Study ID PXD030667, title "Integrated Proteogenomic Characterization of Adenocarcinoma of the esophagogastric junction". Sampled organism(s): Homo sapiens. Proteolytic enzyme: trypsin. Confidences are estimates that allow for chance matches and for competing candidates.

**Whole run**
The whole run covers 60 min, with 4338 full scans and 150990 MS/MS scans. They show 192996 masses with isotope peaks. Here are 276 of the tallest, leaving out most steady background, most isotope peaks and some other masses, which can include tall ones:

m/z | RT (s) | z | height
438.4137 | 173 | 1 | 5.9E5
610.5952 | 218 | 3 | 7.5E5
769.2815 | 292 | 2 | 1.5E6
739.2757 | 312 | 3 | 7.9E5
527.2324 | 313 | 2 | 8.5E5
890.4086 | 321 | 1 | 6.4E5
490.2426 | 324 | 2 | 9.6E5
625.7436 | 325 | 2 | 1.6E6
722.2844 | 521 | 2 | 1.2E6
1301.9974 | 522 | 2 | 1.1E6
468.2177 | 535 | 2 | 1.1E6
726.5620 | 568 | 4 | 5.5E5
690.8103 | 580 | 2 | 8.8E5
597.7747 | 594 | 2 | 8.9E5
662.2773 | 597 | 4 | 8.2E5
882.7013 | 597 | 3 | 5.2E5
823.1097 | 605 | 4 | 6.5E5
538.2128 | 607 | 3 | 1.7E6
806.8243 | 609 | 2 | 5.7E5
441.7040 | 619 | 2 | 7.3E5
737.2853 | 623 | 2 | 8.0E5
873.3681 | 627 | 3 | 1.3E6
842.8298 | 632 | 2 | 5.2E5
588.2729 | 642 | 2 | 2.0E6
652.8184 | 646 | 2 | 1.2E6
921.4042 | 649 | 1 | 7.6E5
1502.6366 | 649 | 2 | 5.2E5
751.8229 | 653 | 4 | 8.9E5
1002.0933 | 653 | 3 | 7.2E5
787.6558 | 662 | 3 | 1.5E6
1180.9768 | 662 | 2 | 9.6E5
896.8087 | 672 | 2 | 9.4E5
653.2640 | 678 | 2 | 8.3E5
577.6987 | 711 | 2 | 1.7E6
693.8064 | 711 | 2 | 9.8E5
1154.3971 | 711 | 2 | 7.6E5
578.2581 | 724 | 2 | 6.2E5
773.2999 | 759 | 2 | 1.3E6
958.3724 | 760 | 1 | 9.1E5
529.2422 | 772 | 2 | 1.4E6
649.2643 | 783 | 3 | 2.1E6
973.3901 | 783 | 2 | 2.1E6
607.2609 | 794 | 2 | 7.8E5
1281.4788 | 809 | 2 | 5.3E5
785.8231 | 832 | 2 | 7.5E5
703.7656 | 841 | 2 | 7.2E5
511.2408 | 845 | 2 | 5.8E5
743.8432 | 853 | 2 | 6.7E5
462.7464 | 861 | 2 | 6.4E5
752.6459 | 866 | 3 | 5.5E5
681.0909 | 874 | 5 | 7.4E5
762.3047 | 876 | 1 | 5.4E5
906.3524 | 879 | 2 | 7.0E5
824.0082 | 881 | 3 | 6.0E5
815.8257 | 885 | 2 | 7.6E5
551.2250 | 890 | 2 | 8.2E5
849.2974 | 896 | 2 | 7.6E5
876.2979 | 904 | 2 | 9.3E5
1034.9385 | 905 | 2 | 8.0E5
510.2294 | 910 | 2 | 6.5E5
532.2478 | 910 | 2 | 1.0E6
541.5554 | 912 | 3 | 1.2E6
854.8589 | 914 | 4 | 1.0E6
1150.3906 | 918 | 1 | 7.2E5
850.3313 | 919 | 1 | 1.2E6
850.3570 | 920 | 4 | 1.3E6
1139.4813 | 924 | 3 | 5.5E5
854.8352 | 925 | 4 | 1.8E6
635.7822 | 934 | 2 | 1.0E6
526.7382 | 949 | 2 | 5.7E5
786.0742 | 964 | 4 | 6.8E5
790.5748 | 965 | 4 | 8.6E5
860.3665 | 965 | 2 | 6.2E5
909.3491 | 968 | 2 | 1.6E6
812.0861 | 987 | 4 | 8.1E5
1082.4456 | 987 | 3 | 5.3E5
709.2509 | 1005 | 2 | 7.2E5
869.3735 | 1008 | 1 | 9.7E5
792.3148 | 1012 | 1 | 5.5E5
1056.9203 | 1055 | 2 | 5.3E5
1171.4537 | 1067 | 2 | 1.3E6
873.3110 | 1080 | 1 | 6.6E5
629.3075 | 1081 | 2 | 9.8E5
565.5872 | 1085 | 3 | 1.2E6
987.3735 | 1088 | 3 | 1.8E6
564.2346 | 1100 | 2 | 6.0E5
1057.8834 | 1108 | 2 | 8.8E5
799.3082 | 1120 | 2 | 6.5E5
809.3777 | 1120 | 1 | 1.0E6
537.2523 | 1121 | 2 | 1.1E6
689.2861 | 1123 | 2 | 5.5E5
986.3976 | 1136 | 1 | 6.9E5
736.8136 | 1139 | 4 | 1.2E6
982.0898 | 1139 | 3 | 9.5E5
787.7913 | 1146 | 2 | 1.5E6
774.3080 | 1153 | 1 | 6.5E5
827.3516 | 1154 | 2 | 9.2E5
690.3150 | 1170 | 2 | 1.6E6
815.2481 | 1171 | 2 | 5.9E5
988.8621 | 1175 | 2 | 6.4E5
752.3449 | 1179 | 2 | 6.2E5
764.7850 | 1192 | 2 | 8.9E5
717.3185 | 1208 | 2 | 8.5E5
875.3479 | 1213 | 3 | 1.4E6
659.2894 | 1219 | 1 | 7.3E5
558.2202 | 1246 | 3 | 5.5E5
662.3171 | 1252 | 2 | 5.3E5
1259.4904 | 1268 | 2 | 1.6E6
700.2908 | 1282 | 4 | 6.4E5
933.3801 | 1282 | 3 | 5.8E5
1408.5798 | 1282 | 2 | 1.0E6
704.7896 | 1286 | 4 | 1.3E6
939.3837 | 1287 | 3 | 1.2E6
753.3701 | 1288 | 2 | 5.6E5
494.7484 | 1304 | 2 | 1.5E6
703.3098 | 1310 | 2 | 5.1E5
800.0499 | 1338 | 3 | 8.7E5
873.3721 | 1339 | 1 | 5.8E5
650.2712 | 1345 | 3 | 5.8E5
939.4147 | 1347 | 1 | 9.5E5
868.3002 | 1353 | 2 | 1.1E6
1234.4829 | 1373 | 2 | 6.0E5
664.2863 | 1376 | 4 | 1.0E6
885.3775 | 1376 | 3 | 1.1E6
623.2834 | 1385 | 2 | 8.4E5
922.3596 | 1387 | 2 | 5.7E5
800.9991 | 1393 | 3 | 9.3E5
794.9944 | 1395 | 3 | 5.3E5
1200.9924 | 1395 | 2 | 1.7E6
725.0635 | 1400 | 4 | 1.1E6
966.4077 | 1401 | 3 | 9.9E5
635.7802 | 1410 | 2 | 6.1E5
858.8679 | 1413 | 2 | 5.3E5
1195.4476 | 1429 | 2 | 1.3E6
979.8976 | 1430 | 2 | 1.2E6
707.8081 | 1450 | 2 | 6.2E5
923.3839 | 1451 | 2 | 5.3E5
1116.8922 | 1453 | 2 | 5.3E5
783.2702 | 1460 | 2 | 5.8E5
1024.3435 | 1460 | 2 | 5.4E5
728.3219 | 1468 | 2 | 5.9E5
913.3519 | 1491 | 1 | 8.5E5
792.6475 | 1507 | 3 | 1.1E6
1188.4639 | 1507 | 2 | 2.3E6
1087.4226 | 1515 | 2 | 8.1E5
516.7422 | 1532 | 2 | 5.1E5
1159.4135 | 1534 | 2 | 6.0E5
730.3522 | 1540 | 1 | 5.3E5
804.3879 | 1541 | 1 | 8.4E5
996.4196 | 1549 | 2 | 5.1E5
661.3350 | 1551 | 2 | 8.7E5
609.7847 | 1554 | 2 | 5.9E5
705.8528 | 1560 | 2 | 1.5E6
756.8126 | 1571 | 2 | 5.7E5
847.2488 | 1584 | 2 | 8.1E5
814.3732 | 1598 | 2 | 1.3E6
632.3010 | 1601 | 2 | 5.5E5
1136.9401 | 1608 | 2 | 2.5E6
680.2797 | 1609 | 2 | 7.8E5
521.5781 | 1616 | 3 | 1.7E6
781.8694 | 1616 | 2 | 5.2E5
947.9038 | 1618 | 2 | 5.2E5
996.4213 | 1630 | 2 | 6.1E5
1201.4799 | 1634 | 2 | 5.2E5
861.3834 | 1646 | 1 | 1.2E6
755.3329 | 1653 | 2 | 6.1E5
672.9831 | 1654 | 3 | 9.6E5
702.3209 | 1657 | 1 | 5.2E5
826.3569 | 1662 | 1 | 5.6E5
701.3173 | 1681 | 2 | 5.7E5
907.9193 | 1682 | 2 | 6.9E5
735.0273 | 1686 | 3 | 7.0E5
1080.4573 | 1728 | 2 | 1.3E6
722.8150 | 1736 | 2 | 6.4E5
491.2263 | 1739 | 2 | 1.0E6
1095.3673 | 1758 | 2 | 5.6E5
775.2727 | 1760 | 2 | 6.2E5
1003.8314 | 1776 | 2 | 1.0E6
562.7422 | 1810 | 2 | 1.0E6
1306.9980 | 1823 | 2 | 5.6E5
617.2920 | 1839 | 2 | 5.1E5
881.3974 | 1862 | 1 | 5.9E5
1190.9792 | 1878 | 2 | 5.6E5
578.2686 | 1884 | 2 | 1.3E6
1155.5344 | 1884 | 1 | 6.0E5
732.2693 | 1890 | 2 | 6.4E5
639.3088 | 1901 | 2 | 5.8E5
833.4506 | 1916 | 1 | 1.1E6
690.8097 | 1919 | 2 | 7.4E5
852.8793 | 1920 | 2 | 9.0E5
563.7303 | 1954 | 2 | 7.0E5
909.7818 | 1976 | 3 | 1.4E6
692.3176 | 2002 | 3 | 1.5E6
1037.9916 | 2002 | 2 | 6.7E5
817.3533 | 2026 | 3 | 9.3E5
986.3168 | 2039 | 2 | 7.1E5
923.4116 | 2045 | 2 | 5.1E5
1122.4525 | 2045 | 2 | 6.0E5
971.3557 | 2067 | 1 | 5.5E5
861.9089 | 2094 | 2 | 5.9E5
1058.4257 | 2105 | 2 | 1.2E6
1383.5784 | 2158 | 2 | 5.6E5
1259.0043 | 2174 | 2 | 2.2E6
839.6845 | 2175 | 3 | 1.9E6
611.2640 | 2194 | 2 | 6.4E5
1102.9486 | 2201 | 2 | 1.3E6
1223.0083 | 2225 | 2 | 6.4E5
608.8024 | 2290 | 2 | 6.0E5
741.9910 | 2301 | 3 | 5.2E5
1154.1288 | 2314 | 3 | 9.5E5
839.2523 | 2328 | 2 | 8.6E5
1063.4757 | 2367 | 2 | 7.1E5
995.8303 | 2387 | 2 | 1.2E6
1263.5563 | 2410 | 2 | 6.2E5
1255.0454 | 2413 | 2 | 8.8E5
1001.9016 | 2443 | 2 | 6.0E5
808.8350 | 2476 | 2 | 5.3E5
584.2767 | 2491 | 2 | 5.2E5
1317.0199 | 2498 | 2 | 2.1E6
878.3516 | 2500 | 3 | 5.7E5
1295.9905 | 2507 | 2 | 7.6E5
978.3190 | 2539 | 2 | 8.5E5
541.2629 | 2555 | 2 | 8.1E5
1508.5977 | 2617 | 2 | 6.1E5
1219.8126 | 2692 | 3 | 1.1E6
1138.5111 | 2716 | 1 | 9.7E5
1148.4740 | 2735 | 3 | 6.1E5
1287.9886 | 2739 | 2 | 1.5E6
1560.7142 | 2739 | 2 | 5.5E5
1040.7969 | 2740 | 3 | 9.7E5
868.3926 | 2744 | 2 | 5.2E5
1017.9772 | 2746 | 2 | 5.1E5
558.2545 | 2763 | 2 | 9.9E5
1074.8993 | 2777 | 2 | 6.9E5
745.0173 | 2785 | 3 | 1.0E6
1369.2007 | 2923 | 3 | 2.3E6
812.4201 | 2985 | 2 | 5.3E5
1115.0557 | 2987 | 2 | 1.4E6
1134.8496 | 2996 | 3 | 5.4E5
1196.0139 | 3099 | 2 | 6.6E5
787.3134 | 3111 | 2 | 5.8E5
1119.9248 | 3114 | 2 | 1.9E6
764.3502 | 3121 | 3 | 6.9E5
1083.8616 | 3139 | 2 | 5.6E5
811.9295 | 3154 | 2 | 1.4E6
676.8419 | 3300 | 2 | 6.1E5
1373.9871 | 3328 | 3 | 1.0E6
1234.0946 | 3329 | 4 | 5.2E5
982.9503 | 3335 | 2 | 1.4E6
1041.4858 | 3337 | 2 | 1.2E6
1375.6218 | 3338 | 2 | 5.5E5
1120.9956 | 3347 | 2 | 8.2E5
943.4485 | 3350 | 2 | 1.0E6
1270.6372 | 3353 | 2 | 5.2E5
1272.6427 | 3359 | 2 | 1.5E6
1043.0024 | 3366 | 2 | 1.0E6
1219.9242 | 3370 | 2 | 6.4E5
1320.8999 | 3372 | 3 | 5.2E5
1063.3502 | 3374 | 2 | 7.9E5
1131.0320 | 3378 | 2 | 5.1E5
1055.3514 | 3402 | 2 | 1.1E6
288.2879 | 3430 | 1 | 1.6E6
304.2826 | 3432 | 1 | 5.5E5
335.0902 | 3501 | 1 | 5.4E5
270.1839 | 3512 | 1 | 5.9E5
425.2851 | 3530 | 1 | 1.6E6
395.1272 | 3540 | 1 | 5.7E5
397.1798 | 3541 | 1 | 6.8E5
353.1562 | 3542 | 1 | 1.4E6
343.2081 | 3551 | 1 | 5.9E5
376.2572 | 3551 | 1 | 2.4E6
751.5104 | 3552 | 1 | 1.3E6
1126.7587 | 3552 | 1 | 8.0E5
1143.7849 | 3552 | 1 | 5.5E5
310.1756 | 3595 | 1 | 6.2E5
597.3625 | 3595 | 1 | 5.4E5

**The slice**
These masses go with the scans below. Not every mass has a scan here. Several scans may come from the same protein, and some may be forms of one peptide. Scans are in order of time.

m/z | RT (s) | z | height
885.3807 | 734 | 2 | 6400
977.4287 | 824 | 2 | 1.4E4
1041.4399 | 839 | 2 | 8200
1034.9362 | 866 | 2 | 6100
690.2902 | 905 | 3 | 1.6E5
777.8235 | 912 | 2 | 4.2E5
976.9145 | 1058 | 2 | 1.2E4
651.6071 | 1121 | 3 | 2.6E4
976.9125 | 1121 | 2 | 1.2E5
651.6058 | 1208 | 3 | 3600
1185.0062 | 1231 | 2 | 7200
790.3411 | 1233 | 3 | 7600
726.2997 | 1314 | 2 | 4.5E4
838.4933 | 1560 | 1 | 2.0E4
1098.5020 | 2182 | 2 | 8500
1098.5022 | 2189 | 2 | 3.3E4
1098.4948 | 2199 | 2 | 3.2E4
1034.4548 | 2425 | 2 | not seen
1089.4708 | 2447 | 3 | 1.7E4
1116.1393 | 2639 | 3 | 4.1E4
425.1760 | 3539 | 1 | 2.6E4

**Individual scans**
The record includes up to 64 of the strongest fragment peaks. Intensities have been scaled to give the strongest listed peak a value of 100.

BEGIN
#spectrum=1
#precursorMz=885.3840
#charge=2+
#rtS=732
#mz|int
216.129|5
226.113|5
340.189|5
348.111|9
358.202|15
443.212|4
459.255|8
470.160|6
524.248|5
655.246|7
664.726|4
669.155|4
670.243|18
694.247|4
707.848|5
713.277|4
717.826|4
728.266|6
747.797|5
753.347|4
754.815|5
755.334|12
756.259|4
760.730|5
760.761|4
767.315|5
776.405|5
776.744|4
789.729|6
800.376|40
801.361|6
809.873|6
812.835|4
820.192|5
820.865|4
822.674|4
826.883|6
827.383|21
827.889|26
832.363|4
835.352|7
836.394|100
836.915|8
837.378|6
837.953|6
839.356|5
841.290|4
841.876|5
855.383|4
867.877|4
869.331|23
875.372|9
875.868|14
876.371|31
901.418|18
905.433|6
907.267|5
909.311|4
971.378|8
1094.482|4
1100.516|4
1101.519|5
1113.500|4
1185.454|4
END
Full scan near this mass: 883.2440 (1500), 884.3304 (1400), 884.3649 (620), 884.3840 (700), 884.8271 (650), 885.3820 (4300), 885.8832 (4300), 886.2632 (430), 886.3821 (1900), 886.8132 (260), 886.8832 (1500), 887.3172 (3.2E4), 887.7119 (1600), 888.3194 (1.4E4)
Fragment ions:
358.202: y3 +PNK
459.255: y4 +T
800.376: y7 +PED
901.418: y8 +T
1100.516: y10 +AQ
841.876: y15^2
216.129: b2 +SK
470.160: b4 +SS[+79.9663]
670.243: b6 +AE
869.331: b8 +AQ
836.394: prec-98^2
876.371: prec-18^2
1101.519: y10 iso1
Potential peptides:
1. SKSS[+79.9663]AEAQTPEDTPNK	20%
2. SKS[+79.9663]SAEAQTPEDTPNK	20%
3. S[+79.9663]KSSAEAQTPEDTPNK	15%
4. something else	45%
Localization is not certain.

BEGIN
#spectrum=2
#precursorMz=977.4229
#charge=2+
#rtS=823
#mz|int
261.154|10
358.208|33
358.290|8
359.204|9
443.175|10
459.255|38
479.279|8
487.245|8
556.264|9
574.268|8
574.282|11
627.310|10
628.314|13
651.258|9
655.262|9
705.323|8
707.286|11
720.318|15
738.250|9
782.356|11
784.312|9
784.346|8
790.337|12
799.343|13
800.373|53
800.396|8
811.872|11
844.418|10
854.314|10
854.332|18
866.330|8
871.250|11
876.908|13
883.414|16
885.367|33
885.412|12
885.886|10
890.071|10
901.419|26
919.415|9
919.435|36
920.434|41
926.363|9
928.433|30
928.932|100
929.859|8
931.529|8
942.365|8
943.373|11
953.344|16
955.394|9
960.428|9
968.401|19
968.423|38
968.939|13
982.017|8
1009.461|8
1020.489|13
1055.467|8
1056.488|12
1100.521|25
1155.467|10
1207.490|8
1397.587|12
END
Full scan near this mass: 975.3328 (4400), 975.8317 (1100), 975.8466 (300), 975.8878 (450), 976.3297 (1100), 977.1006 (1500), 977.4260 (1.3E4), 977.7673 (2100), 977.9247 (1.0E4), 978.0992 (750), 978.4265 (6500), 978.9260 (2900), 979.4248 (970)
Fragment ions:
261.154: y2 +NK
358.208: y3 +P
459.255: y4 +T
574.282: y5 +D
800.373: y7 +PE
901.419: y8 +T
1100.521: y10 +AQ
885.367: y16^2
487.245: b5
854.332: b8 +S[+79.9663]AE
782.356: y7-18
883.414: y8-18
556.264: b6-98
627.310: b7-98
707.286: b7-18
1056.488: b11-98
1397.587: b14-98
928.433: prec-98^2
968.423: prec-18^2
443.175: int TPED
Potential peptides:
1. SPSKSS[+79.9663]AEAQTPEDTPNK	65%
2. S[+79.9663]PSKSSAEAQTPEDTPNK	20%
3. SPSKS[+79.9663]SAEAQTPEDTPNK	10%
Localization is not certain.

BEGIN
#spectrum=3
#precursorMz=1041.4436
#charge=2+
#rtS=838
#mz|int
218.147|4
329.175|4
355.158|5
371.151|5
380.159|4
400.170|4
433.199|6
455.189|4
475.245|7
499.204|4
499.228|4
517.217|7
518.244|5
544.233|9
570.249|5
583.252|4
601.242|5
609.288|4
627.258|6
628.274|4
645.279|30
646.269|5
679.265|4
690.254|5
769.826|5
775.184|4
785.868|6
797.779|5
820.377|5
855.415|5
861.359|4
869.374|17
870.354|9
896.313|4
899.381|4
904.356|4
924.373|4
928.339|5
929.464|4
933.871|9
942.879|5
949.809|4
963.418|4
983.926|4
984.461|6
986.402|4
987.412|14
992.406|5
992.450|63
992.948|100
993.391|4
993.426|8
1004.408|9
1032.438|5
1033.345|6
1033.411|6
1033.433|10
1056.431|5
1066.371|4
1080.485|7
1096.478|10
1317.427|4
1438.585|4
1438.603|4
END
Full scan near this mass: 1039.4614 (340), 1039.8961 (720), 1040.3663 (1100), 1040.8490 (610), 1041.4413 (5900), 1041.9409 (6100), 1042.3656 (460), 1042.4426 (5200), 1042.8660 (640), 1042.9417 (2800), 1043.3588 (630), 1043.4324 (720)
Fragment ions:
218.147: y2 +AK
475.245: y5 +GAE
929.464: y9
1096.478: y10 +S[+79.9663]
769.826: y14^2
869.374: y16^2 +AQ
544.233: b6
645.279: b7 +T
986.402: b10 +PED
329.175: y3-18
820.377: y16-98^2
627.258: b7-18
924.373: b18-17^2
992.450: prec-98^2
1032.438: prec-18^2
992.948: prec-98^2 iso1
Potential peptides:
1. SGAEAQTPEDS[+79.9663]PNRSGAEAK	75%
2. SGAEAQTPEDSPNRS[+79.9663]GAEAK	10%
Localization is not certain.

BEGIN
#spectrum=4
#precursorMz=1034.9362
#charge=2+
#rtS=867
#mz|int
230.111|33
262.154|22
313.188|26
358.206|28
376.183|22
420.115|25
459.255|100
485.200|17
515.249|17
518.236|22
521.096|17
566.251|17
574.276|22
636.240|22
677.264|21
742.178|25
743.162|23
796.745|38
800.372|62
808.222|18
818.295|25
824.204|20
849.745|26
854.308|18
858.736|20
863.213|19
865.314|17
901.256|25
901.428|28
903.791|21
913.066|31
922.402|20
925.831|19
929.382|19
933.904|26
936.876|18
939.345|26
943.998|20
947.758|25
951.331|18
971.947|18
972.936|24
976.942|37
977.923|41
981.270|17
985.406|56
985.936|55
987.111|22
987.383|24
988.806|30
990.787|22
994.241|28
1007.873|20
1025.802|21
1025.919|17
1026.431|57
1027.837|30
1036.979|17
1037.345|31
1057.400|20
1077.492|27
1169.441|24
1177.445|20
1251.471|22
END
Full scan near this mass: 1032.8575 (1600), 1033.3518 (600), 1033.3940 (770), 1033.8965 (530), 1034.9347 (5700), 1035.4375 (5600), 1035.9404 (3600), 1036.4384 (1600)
Fragment ions:
358.206: y3 +PNK
459.255: y4 +T
574.276: y5 +D
800.372: y7 +PE
901.428: y8 +T
933.904: y17^2
515.249: b5
951.331: b9-18
1251.471: b12-18
985.936: prec-98^2
1025.919: prec-18^2
1026.431: prec-17^2
313.188: int PSK
Potential peptides:
1. DSPSKS[+79.9663]SAEAQTPEDTPNK	65%
2. DSPSKSS[+79.9663]AEAQTPEDTPNK	20%
3. something else	15%
Localization is not certain.

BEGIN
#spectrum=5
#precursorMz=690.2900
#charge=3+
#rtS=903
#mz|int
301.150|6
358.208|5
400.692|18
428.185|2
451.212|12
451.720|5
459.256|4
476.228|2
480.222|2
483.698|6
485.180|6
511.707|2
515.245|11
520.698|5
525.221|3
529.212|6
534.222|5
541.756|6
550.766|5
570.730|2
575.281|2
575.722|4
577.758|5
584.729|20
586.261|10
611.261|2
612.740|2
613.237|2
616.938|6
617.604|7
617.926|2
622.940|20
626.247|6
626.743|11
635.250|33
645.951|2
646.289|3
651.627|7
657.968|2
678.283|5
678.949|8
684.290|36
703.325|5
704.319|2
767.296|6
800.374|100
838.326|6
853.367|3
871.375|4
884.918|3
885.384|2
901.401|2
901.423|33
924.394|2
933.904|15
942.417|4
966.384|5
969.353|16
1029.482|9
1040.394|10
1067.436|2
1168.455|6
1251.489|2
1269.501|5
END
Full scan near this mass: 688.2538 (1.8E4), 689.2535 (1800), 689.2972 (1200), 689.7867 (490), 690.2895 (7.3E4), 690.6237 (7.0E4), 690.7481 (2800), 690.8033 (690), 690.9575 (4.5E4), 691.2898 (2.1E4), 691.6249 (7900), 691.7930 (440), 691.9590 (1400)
Fragment ions:
358.208: y3 +PNK
459.256: y4 +T
703.325: y6 +ED
800.374: y7 +P
400.692: y7^2
901.423: y8 +T
451.212: y8^2
1029.482: y9 +Q
550.766: y10^2 +A
885.384: y16^2
933.904: y17^2 +P
622.940: y17^3
515.245: b5
969.353: b9
485.180: b9^2
1040.394: b10 +A
520.698: b10^2
1168.455: b11 +Q
584.729: b11^2
1269.501: b12 +T
635.250: b12^2
541.756: y10-18^2
884.918: y17-98^2
871.375: b9-98
942.417: b10-98
575.722: b11-18^2
1251.489: b12-18
586.261: b12-98^2
626.247: b12-18^2
626.743: b12-17^2
684.290: prec-18^3
301.150: int AQT
Potential peptides:
1. DSPSKSS[+79.9663]AEAQTPEDTPNK	45%
2. DSPSKS[+79.9663]SAEAQTPEDTPNK	30%
3. DSPS[+79.9663]KSSAEAQTPEDTPNK	20%
Localization is not certain.

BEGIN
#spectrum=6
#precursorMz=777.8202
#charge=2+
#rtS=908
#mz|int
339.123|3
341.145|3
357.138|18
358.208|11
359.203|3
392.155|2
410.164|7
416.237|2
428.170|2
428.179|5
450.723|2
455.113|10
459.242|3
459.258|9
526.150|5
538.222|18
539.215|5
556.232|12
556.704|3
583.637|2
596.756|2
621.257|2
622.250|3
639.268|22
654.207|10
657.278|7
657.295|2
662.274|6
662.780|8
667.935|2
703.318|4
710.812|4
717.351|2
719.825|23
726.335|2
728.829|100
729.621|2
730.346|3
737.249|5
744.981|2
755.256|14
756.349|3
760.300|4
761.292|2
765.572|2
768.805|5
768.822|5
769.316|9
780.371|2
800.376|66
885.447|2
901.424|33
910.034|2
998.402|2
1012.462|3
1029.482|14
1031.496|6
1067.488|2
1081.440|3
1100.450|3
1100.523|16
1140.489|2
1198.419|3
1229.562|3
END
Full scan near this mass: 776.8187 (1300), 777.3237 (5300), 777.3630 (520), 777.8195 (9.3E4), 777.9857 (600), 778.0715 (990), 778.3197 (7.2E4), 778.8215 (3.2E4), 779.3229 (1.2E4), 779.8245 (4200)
Fragment ions:
358.208: y3 +PNK
459.258: y4 +T
703.318: y6 +ED
800.376: y7 +P
901.424: y8 +T
1029.482: y9 +Q
1100.523: y10 +A
1229.562: y11 +E
455.113: b4
526.150: b5 +A
654.207: b6 +Q
755.256: b7 +T
1012.462: y9-17
357.138: b4-98
428.179: b5-98
556.232: b6-98
657.278: b7-98
737.249: b7-18
998.402: b10-98
728.829: prec-98^2
768.822: prec-18^2
769.316: prec-17^2
Potential peptides:
1. SS[+79.9663]AEAQTPEDTPNK	55%
2. S[+79.9663]SAEAQTPEDTPNK	45%
Localization is not certain.

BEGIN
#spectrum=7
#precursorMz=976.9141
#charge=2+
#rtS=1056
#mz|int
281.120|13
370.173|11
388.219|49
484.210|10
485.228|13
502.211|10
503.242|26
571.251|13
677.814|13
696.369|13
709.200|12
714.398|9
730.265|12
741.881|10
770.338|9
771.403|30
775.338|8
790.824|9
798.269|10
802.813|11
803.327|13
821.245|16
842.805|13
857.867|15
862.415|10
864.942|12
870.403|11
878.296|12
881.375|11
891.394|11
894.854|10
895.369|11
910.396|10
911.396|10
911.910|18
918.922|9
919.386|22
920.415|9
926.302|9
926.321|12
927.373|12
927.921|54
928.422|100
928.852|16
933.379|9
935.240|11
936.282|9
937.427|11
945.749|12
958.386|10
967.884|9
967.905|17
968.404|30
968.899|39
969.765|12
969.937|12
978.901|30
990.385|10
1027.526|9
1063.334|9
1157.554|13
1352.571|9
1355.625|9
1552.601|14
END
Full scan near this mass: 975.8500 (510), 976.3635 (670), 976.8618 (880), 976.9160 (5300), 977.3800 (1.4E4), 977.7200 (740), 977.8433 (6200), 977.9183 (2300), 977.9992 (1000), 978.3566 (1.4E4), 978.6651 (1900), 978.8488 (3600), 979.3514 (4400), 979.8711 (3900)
Fragment ions:
388.219: y4
503.242: y5 +D
919.386: y18^2
926.321: b9
485.228: y5-18
696.369: y7-17
870.403: y18-98^2
910.396: y18-18^2
484.210: b5-18
571.251: b6-98
802.813: b16-18^2
894.854: b18-18^2
927.921: prec-98^2
967.905: prec-18^2
968.404: prec-17^2
928.422: prec-98^2 iso1
968.899: prec-17^2 iso1
Potential peptides:
1. DGSNKS[+79.9663]GAEEQGPIDGPSK	65%
2. DGS[+79.9663]NKSGAEEQGPIDGPSK	20%
Localization is not certain.

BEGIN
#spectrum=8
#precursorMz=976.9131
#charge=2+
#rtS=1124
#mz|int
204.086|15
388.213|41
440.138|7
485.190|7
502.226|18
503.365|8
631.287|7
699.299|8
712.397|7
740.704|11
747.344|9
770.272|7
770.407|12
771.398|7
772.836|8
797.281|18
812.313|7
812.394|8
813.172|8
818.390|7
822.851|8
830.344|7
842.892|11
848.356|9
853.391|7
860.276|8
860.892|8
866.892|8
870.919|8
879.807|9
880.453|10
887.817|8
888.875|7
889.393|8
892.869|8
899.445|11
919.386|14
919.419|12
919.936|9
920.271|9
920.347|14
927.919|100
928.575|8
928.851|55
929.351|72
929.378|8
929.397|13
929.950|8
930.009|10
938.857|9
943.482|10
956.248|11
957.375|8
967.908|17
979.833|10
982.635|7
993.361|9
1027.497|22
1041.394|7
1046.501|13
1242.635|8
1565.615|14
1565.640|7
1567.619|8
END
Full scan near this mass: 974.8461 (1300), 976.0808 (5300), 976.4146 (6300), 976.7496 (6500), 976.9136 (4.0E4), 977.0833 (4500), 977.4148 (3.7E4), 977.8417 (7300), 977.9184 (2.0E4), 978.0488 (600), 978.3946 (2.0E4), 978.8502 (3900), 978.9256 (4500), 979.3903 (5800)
Fragment ions:
388.213: y4
770.407: y8
1027.497: y10 +EQ
919.386: y18^2
502.226: b5
797.281: b8 +S[+79.9663]GA
1565.615: b15
880.453: y9-18
485.190: b5-17
699.299: b8-98
957.375: b10-98
927.919: prec-98^2
967.908: prec-18^2
Potential peptides:
1. DGSNKS[+79.9663]GAEEQGPIDGPSK	90%

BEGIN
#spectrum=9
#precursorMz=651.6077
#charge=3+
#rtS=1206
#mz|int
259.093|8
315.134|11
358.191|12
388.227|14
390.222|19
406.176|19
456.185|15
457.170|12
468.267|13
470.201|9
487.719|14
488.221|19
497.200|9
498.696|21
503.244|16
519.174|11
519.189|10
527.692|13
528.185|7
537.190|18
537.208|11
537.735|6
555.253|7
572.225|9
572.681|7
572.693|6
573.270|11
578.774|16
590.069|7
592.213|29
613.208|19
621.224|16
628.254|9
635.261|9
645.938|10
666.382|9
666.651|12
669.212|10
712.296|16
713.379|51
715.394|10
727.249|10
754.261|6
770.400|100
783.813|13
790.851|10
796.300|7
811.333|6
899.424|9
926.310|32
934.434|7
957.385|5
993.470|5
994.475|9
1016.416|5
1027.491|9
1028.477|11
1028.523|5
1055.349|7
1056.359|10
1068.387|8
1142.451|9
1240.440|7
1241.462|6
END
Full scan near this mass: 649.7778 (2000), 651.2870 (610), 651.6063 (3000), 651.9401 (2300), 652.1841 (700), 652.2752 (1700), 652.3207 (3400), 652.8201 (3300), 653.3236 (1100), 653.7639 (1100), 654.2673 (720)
Fragment ions:
503.244: y5
713.379: y7 +PI
770.400: y8 +G
1027.491: y10 +EQ
578.774: y11^2 +E
669.212: b6
926.310: b9 +GAE
1055.349: b10 +E
528.185: b10^2
592.213: b11^2 +Q
1240.440: b12 +G
628.254: b7-98
957.385: b10-98
519.174: b10-18^2
1142.451: b12-98
645.938: prec-17^3
Potential peptides:
1. DGS[+79.9663]NKSGAEEQGPIDGPSK	50%
2. DGSNKS[+79.9663]GAEEQGPIDGPSK	40%
Localization is not certain.

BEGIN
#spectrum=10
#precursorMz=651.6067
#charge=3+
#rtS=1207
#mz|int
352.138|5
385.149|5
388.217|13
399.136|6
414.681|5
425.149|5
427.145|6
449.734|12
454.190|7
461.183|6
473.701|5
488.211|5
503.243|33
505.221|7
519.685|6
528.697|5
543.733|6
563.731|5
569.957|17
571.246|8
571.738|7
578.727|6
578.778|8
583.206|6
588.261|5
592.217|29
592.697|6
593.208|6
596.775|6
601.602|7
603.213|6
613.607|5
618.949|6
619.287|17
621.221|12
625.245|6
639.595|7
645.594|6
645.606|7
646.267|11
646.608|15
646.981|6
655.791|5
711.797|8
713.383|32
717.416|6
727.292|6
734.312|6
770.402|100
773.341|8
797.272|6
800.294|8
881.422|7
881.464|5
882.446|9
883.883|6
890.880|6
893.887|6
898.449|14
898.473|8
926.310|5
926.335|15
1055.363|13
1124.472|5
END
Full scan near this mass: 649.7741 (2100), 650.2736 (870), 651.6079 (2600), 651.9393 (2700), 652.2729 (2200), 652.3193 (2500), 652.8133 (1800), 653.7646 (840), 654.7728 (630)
Same neutral mass as scan 8, at another charge. Recurring here: that scan's b8, y4 and y8.
Fragment ions:
388.217: y4
503.243: y5 +D
713.383: y7 +PI
770.402: y8 +G
898.473: y9 +Q
449.734: y9^2
578.778: y11^2 +EE
890.880: y17^2
797.272: b8
926.335: b9 +E
1055.363: b10 +E
592.217: b11^2 +Q
881.422: y9-17
571.246: b6-98
414.681: b9-98^2
583.206: b11-18^2
571.738: b12-98^2
734.312: b15-98^2
618.949: prec-98^3
645.606: prec-18^3
Potential peptides:
1. DGSNKS[+79.9663]GAEEQGPIDGPSK	55%
2. DGS[+79.9663]NKSGAEEQGPIDGPSK	45%
Localization is not certain.

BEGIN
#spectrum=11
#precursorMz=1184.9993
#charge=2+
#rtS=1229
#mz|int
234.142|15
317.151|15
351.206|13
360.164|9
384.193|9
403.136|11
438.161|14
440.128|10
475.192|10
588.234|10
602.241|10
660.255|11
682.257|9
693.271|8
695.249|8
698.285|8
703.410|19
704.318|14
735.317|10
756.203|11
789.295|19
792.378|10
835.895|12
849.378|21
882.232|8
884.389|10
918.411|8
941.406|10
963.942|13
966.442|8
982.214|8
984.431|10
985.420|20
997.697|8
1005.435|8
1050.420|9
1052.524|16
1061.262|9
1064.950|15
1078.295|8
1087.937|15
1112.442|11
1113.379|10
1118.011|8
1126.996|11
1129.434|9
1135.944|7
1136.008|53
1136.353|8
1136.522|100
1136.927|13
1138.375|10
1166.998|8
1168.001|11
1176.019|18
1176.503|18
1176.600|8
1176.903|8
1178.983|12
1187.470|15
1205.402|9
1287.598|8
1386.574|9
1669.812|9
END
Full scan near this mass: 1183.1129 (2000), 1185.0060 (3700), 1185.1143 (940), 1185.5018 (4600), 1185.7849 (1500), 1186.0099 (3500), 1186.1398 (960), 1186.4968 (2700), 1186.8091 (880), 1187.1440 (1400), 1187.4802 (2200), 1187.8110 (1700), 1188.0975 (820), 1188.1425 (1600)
Fragment ions:
234.142: y2 +SK
792.378: y7
884.389: y17^2
602.241: b6
984.431: b10
704.318: y6-17
918.411: y9-98
1287.598: y13-98
1669.812: y17-98
963.942: y19-98^2
1136.008: prec-98^2
1176.019: prec-18^2
1176.503: prec-17^2
Potential peptides:
1. SGAEEQGPIDGPSKS[+79.9663]GAEEQTSK	50%
2. SGAEEQGPIDGPSKSGAEEQT[+79.9663]SK	25%
3. SGAEEQGPIDGPS[+79.9663]KSGAEEQTSK	10%
4. SGAEEQGPIDGPSKSGAEEQTS[+79.9663]K	5%
Localization is not certain.

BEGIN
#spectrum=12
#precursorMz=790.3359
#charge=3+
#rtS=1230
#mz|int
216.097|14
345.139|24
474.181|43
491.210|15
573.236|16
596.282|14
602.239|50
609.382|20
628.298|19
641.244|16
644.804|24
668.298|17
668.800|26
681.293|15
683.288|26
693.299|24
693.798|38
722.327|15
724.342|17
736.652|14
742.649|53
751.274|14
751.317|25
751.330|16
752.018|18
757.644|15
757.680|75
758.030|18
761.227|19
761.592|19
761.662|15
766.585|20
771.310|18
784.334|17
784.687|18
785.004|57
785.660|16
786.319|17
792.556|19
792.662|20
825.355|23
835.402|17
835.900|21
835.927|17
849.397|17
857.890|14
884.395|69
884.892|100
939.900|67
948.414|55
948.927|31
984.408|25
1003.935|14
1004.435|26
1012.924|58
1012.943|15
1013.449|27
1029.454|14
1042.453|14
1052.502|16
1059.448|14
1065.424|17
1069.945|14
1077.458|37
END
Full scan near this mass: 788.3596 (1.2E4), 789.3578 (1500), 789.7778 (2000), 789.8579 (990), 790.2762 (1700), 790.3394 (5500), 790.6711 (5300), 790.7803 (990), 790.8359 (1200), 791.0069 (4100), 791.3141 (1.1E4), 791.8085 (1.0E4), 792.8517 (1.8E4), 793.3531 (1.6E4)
Fragment ions:
849.397: y8
693.299: y13^2
884.395: y17^2
948.414: y18^2 +Q
1012.943: y19^2 +E
1077.458: y20^2 +E
216.097: b3 +SGA
345.139: b4 +E
474.181: b5 +E
602.239: b6 +Q
984.408: b10
835.402: y17-98^2
939.900: y18-17^2
1003.935: y19-18^2
1004.435: y19-17^2
641.244: b7-18
668.800: b14-17^2
1059.448: b21-18^2
757.680: prec-98^3
784.334: prec-18^3
693.798: y13^2 iso1
835.900: y17-98^2 iso1
884.892: y17^2 iso1
1013.449: y19^2 iso1
Potential peptides:
1. SGAEEQGPIDGPSKS[+79.9663]GAEEQTSK	50%
2. SGAEEQGPIDGPS[+79.9663]KSGAEEQTSK	35%
3. something else	15%
Localization is not certain.

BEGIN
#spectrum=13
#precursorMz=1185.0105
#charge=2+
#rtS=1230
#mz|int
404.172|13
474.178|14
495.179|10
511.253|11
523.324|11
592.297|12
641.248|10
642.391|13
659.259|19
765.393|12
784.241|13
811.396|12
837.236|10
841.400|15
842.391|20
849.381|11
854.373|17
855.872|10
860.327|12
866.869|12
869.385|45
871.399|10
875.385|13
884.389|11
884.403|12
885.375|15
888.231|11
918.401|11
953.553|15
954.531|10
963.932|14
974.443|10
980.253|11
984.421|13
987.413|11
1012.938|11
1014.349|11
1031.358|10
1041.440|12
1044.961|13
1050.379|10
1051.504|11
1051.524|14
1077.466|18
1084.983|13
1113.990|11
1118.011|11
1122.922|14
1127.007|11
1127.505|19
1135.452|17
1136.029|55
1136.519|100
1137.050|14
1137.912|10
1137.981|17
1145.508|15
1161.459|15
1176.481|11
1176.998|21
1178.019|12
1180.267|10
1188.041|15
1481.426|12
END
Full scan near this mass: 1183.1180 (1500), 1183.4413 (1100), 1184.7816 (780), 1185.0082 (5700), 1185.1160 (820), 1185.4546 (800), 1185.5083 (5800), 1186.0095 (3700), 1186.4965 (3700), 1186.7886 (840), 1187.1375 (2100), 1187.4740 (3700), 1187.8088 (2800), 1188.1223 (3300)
Fragment ions:
592.297: y5
849.381: y8 +GAE
855.872: y16^2
884.389: y17^2 +G
1012.938: y19^2 +EQ
1077.466: y20^2 +E
474.178: b5
659.259: b7 +QG
869.385: b9 +PI
984.421: b10 +D
1041.440: b11 +G
918.401: y9-98
875.385: y17-18^2
963.932: y19-98^2
641.248: b7-18
841.400: a9
1136.029: prec-98^2
1176.481: prec-17^2
Potential peptides:
1. SGAEEQGPIDGPSKS[+79.9663]GAEEQTSK	70%
2. SGAEEQGPIDGPS[+79.9663]KSGAEEQTSK	20%
3. SGAEEQGPIDGPSKSGAEEQTS[+79.9663]K	5%
Localization is not certain.

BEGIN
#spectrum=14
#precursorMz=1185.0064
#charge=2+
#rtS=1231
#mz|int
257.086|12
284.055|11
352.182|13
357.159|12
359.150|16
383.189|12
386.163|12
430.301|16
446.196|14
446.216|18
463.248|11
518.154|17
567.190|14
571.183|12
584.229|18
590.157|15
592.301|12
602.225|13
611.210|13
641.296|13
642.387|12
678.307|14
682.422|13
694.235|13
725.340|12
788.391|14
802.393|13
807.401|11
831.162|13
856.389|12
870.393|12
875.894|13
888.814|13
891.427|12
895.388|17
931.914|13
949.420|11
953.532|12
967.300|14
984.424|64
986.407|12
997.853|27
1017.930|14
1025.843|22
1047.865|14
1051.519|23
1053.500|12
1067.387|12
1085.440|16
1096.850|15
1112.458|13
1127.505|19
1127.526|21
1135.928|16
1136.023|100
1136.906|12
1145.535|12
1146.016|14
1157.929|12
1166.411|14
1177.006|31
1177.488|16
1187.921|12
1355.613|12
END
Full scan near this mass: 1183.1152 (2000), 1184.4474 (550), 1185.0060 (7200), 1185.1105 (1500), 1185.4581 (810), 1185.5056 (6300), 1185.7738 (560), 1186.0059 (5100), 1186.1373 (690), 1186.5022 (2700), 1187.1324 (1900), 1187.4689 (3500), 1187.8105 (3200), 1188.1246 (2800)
Fragment ions:
463.248: y4
592.301: y5 +E
984.424: b10
1017.930: b20^2
875.894: y17-17^2
584.229: b6-18
1136.023: prec-98^2
Potential peptides:
1. SGAEEQGPIDGPSKS[+79.9663]GAEEQTSK	30%
2. SGAEEQGPIDGPS[+79.9663]KSGAEEQTSK	15%
3. S[+79.9663]GAEEQGPIDGPSKSGAEEQTSK	15%
4. something else	40%
Localization is not certain.

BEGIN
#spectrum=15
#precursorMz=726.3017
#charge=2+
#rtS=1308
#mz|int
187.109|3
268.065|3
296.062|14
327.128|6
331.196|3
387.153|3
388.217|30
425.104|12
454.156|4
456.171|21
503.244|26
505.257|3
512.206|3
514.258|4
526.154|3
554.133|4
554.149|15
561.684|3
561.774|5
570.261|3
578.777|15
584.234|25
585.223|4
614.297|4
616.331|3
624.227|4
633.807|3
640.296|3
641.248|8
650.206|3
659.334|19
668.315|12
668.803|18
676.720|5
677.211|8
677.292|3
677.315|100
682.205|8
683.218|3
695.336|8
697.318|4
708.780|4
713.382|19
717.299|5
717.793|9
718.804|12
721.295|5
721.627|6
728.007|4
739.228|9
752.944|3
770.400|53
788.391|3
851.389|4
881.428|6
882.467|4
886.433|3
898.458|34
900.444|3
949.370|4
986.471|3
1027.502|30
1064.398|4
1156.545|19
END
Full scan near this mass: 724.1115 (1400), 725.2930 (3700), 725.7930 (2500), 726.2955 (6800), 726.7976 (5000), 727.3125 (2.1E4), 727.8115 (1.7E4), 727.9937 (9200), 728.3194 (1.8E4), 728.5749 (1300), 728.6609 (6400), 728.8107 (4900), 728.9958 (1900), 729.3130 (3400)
Relative to scan 8, this peptide measures about 501.22 Da lighter. Recurring here: that scan's y4, y8 and y10. Moved by the same mass: that scan's b8 to 296.062 (b3 here), b15 to 1064.398 (b10 here).
Fragment ions:
331.196: y3 +PSK
388.217: y4 +G
503.244: y5 +D
616.331: y6 +I
713.382: y7 +P
770.400: y8 +G
898.458: y9 +Q
1027.502: y10 +E
514.258: y10^2
1156.545: y11 +E
578.777: y11^2
614.297: y12^2 +A
296.062: b3 +S[+79.9663]GA
425.104: b4 +E
554.149: b5 +E
682.205: b6 +Q
739.228: b7 +G
949.370: b9 +PI
1064.398: b10 +D
881.428: y9-17
505.257: y10-18^2
570.261: y11-17^2
633.807: y13-18^2
327.128: b4-98
456.171: b5-98
584.234: b6-98
641.248: b7-98
851.389: b9-98
268.065: a3
526.154: a5
677.315: prec-98^2
717.299: prec-18^2
717.793: prec-17^2
387.153: int EEQ
Potential peptides:
1. S[+79.9663]GAEEQGPIDGPSK	99%

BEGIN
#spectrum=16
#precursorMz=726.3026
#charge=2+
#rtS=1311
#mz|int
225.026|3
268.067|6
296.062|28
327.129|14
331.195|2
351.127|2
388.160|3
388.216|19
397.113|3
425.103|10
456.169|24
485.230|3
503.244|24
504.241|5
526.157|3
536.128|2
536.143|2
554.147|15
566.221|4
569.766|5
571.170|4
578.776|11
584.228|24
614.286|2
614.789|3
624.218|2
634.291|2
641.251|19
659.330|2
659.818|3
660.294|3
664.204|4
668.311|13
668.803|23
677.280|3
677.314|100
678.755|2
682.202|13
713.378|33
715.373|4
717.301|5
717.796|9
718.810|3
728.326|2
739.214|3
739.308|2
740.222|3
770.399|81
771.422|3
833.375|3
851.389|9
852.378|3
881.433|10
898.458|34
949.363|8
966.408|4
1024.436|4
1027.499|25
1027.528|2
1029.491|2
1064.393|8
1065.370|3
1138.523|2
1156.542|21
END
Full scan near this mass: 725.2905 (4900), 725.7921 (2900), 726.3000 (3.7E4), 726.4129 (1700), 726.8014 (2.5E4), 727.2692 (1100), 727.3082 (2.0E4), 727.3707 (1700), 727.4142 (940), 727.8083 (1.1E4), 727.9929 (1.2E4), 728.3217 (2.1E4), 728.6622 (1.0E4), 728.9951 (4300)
The same precursor as scan 15 and at about the same time. Recurring here: that scan's y5, y7, y8, y9, y10, y11, y11^2 and y12^2.
Fragment ions:
331.195: y3 +PSK
388.216: y4 +G
503.244: y5 +D
713.378: y7 +PI
770.399: y8 +G
898.458: y9 +Q
1027.499: y10 +E
1156.542: y11 +E
578.776: y11^2
614.286: y12^2 +A
225.026: b2 +S[+79.9663]G
296.062: b3 +A
425.103: b4 +E
554.147: b5 +E
682.202: b6 +Q
949.363: b9 +GPI
1064.393: b10 +D
485.230: y5-18
881.433: y9-17
1138.523: y11-18
569.766: y11-18^2
634.291: y13-17^2
327.129: b4-98
456.169: b5-98
536.128: b5-18
584.228: b6-98
641.251: b7-98
851.389: b9-98
966.408: b10-98
268.067: a3
677.314: prec-98^2
717.301: prec-18^2
717.796: prec-17^2
614.789: y12^2 iso1
Potential peptides:
1. S[+79.9663]GAEEQGPIDGPSK	99%

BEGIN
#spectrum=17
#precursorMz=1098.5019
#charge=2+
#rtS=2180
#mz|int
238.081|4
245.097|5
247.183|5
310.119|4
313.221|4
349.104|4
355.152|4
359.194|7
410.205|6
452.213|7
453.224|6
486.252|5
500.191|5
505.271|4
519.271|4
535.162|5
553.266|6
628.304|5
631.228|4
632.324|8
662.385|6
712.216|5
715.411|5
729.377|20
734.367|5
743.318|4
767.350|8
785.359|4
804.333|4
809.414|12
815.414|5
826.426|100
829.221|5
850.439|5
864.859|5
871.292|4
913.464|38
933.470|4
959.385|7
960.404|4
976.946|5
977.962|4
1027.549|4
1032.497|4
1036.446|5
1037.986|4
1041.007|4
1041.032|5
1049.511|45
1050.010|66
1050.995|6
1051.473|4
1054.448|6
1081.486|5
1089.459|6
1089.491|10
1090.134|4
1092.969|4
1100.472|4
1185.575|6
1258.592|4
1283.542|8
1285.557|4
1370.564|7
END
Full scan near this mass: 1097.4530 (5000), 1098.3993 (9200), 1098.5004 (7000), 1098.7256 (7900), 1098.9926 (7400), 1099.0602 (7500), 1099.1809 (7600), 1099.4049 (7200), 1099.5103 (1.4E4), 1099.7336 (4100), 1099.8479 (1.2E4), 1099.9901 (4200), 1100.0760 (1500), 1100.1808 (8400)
Fragment ions:
632.324: y5
729.377: y6 +P
826.426: y7 +P
913.464: y8 +S
359.194: b3 +KTE
1283.542: b11
1370.564: b12 +S
486.252: y4-18
809.414: y7-17
505.271: y9-17^2
734.367: y13-17^2
743.318: b7-98
959.385: b9-98
1185.575: b11-98
1049.511: prec-98^2
1089.491: prec-18^2
410.205: int SPPQ
452.213: int PPQE
1050.010: prec-98^2 iso1
Potential peptides:
1. KTES[+79.9663]GEETDLISPPQEEVK	50%
2. KTESGEET[+79.9663]DLISPPQEEVK	35%
3. KT[+79.9663]ESGEETDLISPPQEEVK	5%
Localization is not certain.

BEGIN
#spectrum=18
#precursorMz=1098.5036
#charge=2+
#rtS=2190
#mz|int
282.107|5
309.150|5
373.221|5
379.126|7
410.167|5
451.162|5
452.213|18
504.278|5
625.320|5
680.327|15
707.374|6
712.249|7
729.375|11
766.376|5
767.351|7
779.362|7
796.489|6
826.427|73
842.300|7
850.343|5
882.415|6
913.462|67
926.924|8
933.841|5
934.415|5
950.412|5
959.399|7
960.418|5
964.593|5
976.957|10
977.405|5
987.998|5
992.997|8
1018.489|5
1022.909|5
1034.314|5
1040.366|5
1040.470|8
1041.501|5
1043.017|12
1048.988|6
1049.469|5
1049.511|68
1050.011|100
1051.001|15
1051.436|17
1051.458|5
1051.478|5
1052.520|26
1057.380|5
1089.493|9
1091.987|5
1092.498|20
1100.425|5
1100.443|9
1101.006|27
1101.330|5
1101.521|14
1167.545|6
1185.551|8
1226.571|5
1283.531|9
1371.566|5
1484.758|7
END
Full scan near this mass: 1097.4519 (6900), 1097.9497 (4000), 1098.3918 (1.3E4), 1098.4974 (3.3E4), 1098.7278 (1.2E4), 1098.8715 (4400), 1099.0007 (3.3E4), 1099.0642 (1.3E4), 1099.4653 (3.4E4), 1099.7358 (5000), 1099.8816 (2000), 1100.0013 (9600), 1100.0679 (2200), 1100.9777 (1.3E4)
Fragment ions:
729.375: y6
826.427: y7 +P
913.462: y8 +S
1484.758: y13
712.249: b6
1057.380: b9 +ETD
1283.531: b11 +LI
959.399: b9-98
1185.551: b11-98
926.924: b17-98^2
1049.511: prec-98^2
1089.493: prec-18^2
452.213: int PPQE
680.327: int PPQEEV
1050.011: prec-98^2 iso1
Potential peptides:
1. KTES[+79.9663]GEETDLISPPQEEVK	50%
2. KT[+79.9663]ESGEETDLISPPQEEVK	30%
3. something else	20%
Localization is not certain.

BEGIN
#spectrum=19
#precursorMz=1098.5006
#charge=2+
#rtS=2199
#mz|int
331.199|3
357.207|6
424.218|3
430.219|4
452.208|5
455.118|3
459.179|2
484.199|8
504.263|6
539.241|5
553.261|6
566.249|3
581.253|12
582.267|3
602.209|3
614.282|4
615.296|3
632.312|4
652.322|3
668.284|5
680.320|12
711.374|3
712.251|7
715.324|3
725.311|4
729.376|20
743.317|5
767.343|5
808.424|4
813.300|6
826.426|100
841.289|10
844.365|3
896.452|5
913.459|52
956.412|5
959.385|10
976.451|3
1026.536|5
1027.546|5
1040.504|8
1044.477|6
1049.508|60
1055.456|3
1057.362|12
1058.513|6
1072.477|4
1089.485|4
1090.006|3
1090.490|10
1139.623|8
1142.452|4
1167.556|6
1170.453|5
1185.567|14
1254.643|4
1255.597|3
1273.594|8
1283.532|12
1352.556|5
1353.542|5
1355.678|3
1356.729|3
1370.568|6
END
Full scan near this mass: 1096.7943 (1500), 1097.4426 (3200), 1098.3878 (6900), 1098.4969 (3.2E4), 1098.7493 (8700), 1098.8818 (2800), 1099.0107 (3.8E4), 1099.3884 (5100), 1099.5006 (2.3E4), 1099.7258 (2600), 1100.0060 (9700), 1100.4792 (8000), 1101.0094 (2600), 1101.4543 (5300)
Fragment ions:
504.263: y4
632.312: y5 +Q
729.376: y6 +P
826.426: y7 +P
913.459: y8 +S
1026.536: y9 +I
1139.623: y10 +L
1254.643: y11 +D
1355.678: y12 +T
712.251: b6
841.289: b7 +E
1057.362: b9 +TD
1170.453: b10 +L
1283.532: b11 +I
1370.568: b12 +S
357.207: y3-18
615.296: y5-17
711.374: y6-18
808.424: y7-18
614.282: b6-98
743.317: b7-98
844.365: b8-98
959.385: b9-98
1072.477: b10-98
1185.567: b11-98
1352.556: b12-18
1353.542: b12-17
725.311: b13-18^2
976.451: b18-98^2
331.199: a3
813.300: a7
1142.452: a10
1049.508: prec-98^2
1089.485: prec-18^2
452.208: int PPQE
455.118: int TES[+79.9663]G
484.199: int PQEE
581.253: int PPQEE
680.320: int PPQEEV
1027.546: y9 iso1
Potential peptides:
1. KTES[+79.9663]GEETDLISPPQEEVK	70%
2. KT[+79.9663]ESGEETDLISPPQEEVK	25%
Localization is not certain.

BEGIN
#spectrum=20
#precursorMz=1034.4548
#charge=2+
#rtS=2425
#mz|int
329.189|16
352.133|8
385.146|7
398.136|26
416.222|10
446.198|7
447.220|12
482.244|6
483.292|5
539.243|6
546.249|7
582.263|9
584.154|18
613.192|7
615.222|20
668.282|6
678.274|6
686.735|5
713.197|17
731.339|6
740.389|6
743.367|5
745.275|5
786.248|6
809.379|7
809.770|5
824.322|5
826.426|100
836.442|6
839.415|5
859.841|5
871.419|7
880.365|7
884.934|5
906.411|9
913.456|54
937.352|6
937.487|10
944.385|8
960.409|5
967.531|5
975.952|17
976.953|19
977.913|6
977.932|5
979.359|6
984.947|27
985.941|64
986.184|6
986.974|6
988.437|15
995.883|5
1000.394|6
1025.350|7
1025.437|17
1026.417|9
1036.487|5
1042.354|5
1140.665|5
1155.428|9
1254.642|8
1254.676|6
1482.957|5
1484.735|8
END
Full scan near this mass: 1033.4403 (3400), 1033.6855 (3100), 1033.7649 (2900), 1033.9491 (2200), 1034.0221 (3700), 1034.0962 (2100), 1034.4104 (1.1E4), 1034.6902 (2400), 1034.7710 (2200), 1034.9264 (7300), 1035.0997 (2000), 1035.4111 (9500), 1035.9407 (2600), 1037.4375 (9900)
Fragment ions:
826.426: y7
913.456: y8 +S
1254.642: y11 +DLI
1484.735: y13 +ET
584.154: b5
713.197: b6 +E
1042.354: b9 +TDL
1155.428: b10 +I
615.222: b6-98
944.385: b9-98
1025.437: prec-18^2
Potential peptides:
1. T[+79.9663]ESGEETDLISPPQEEVK	50%
2. TES[+79.9663]GEETDLISPPQEEVK	35%
Localization is not certain.

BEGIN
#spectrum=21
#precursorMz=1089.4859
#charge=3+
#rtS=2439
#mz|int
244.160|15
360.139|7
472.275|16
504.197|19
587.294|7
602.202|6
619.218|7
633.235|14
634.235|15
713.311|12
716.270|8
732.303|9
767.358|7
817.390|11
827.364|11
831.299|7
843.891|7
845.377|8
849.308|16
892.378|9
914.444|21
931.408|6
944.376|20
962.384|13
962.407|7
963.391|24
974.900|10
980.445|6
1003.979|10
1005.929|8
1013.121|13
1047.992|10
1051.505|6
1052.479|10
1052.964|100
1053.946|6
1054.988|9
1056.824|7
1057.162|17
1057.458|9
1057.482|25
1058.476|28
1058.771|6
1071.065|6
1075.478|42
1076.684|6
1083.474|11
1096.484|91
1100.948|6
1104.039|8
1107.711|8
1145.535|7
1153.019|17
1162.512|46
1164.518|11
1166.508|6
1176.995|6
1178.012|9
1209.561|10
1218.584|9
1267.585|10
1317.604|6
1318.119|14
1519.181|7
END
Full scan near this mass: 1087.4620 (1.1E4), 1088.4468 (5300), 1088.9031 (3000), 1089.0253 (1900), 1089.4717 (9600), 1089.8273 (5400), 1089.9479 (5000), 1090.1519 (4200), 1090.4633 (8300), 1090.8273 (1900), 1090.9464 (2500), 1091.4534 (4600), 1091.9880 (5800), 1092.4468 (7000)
Fragment ions:
472.275: y4
587.294: y5 +D
817.390: y7 +TE
914.444: y8 +P
713.311: y12^2
827.364: y14^2 +EV
1052.964: y18^2
1096.484: y19^2 +S
1153.019: y20^2 +I
1209.561: y21^2 +L
1317.604: y23^2 +TD
504.197: b5
633.235: b6 +E
849.308: b8 +TD
962.384: b9 +L
1075.478: b10 +I
1162.512: b11 +S
1176.995: b21^2
1003.979: y18-98^2
1104.039: y20-98^2
716.270: b7-18
831.299: b8-18
944.376: b9-18
1057.458: b10-18
1056.824: prec-98^3
1083.474: prec-18^3
360.139: int EET
1057.162: prec-98^3 iso1
Potential peptides:
1. TESGEETDLISPPQEEVKS[+79.9663]SEPTEDVEPK	50%
2. TESGEETDLISPPQEEVKSS[+79.9663]EPTEDVEPK	40%
Localization is not certain.

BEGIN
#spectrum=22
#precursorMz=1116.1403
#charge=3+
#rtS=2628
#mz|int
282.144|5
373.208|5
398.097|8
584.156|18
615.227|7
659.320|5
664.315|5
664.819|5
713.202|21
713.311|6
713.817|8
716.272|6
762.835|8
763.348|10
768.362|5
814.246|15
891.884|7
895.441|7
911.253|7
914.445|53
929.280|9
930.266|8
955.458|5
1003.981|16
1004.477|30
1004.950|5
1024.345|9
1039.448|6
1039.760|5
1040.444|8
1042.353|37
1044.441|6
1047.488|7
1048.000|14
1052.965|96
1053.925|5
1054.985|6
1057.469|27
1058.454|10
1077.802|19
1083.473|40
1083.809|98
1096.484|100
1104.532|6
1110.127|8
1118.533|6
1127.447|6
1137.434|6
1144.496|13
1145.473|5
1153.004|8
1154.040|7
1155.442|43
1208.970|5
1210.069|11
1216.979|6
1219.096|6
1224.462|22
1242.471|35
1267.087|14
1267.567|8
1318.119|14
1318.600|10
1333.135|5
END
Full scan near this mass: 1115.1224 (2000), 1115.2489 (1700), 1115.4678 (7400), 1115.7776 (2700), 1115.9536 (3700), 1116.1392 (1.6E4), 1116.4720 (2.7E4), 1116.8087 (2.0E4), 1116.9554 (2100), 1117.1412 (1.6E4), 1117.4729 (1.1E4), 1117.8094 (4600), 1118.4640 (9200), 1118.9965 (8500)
Fragment ions:
373.208: y3 +EPK
914.445: y8
713.311: y12^2
762.835: y13^2 +V
891.884: y15^2 +EE
1052.965: y18^2 +PPQ
1096.484: y19^2 +S
1267.087: y22^2 +DLI
398.097: b3 +T[+79.9663]ES
584.156: b5 +GE
713.202: b6 +E
814.246: b7 +T
929.280: b8 +D
1042.353: b9 +L
1155.442: b10 +I
1242.471: b11 +S
1216.979: b21^2
664.315: y12-98^2
955.458: y17-98^2
1003.981: y18-98^2
1044.441: y18-17^2
1047.488: y19-98^2
1333.135: y24-98^2
615.227: b6-98
716.272: b7-98
911.253: b8-18
1024.345: b9-18
1057.469: b10-98
1137.434: b10-18
1144.496: b11-98
1224.462: b11-18
1127.447: a10
1083.473: prec-98^3
1110.127: prec-18^3
282.144: int SPP
664.819: y12-98^2 iso1
713.817: y12^2 iso1
1004.477: y18-98^2 iso1
1083.809: prec-98^3 iso1
Potential peptides:
1. T[+79.9663]ESGEETDLISPPQEEVKS[+79.9663]SEPTEDVEPK	50%
2. T[+79.9663]ESGEETDLISPPQEEVKSS[+79.9663]EPTEDVEPK	30%
3. TES[+79.9663]GEETDLISPPQEEVKS[+79.9663]SEPTEDVEPK	10%
4. TES[+79.9663]GEETDLISPPQEEVKSS[+79.9663]EPTEDVEPK	5%
Localization is not certain.

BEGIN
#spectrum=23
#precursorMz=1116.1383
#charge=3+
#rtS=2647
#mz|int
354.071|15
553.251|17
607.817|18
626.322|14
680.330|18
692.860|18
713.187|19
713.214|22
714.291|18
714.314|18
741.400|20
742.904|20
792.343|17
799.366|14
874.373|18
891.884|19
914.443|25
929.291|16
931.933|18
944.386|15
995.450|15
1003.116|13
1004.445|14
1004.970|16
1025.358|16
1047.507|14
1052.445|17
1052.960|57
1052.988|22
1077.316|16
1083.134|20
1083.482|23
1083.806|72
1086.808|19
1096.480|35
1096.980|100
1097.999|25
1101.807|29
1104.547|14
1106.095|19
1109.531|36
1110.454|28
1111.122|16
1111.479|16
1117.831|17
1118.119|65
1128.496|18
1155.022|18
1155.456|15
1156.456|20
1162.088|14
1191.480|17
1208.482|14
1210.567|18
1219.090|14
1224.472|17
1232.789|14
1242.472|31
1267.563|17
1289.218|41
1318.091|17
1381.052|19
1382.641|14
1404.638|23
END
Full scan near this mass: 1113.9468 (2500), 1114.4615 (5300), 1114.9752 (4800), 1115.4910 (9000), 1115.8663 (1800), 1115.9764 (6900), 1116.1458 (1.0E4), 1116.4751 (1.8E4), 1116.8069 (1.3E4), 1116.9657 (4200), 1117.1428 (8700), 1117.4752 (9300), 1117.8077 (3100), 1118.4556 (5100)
Fragment ions:
914.443: y8
891.884: y15^2
1004.445: y17^2 +PQ
1052.960: y18^2 +P
1096.480: y19^2 +S
713.214: b6
929.291: b8 +TD
1155.456: b10 +LI
1242.472: b11 +S
995.450: y17-18^2
1047.507: y19-98^2
944.386: b9-98
1224.472: b11-18
1208.482: b21-17^2
1083.482: prec-98^3
1110.454: prec-17^3
1156.456: b10 iso1
Potential peptides:
1. T[+79.9663]ESGEETDLISPPQEEVKSS[+79.9663]EPTEDVEPK	20%
2. T[+79.9663]ESGEETDLISPPQEEVKS[+79.9663]SEPTEDVEPK	15%
3. TES[+79.9663]GEETDLISPPQEEVKS[+79.9663]SEPTEDVEPK	15%
4. TES[+79.9663]GEETDLISPPQEEVKSS[+79.9663]EPTEDVEPK	15%
5. something else	35%
Localization is not certain.

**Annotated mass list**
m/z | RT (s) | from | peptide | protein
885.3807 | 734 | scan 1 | SKSS[+79.9663]AEAQTPEDTPNK (only a guess) | TGOLN2, if the peptide is right
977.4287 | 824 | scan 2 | SPSKSS[+79.9663]AEAQTPEDTPNK (site uncertain) | TGOLN2
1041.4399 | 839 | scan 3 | SGAEAQTPEDS[+79.9663]PNRSGAEAK (site uncertain) | TGOLN2
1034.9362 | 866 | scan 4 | DSPSKS[+79.9663]SAEAQTPEDTPNK (site uncertain) | TGOLN2
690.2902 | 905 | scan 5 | DSPSKSS[+79.9663]AEAQTPEDTPNK (site uncertain) | TGOLN2
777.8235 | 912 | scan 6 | SS[+79.9663]AEAQTPEDTPNK (site uncertain) | TGOLN2
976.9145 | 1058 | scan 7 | DGSNKS[+79.9663]GAEEQGPIDGPSK (site uncertain) | TGOLN2
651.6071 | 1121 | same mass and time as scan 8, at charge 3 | DGSNKS[+79.9663]GAEEQGPIDGPSK | TGOLN2
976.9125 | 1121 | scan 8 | DGSNKS[+79.9663]GAEEQGPIDGPSK | TGOLN2
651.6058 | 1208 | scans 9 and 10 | DGSNKS[+79.9663]GAEEQGPIDGPSK (site uncertain) | TGOLN2
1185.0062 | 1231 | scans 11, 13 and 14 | SGAEEQGPIDGPSKS[+79.9663]GAEEQTSK (site uncertain) | TGOLN2
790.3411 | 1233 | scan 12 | SGAEEQGPIDGPSKS[+79.9663]GAEEQTSK (site uncertain) | TGOLN2
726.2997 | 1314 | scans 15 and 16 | S[+79.9663]GAEEQGPIDGPSK | TGOLN2
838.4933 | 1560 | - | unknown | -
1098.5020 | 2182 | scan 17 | KTES[+79.9663]GEETDLISPPQEEVK (site uncertain) | TGOLN2
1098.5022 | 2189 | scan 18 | KTES[+79.9663]GEETDLISPPQEEVK (uncertain) | TGOLN2, if the peptide is right
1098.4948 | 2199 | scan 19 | KTES[+79.9663]GEETDLISPPQEEVK (site uncertain) | TGOLN2
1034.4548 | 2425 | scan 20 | T[+79.9663]ESGEETDLISPPQEEVK (site uncertain) | TGOLN2
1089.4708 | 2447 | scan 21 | TESGEETDLISPPQEEVKS[+79.9663]SEPTEDVEPK (site uncertain) | TGOLN2
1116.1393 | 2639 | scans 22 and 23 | T[+79.9663]ESGEETDLISPPQEEVKS[+79.9663]SEPTEDVEPK (site uncertain) | TGOLN2
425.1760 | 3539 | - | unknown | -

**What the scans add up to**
- Scans 2, 3, 4, 5, 6, 7, 8, 9, 10, 11, 12, 13, 15, 16, 17, 19, 20, 21 and 22: 10 peptides of Trans-Golgi network integral membrane protein 2 (TGOLN2, O43493). These scans cover residues 65-83, 140-159, 219-246 and 295-324 of its 437 residues. Scans 1, 14, 18 and 23 may belong here too.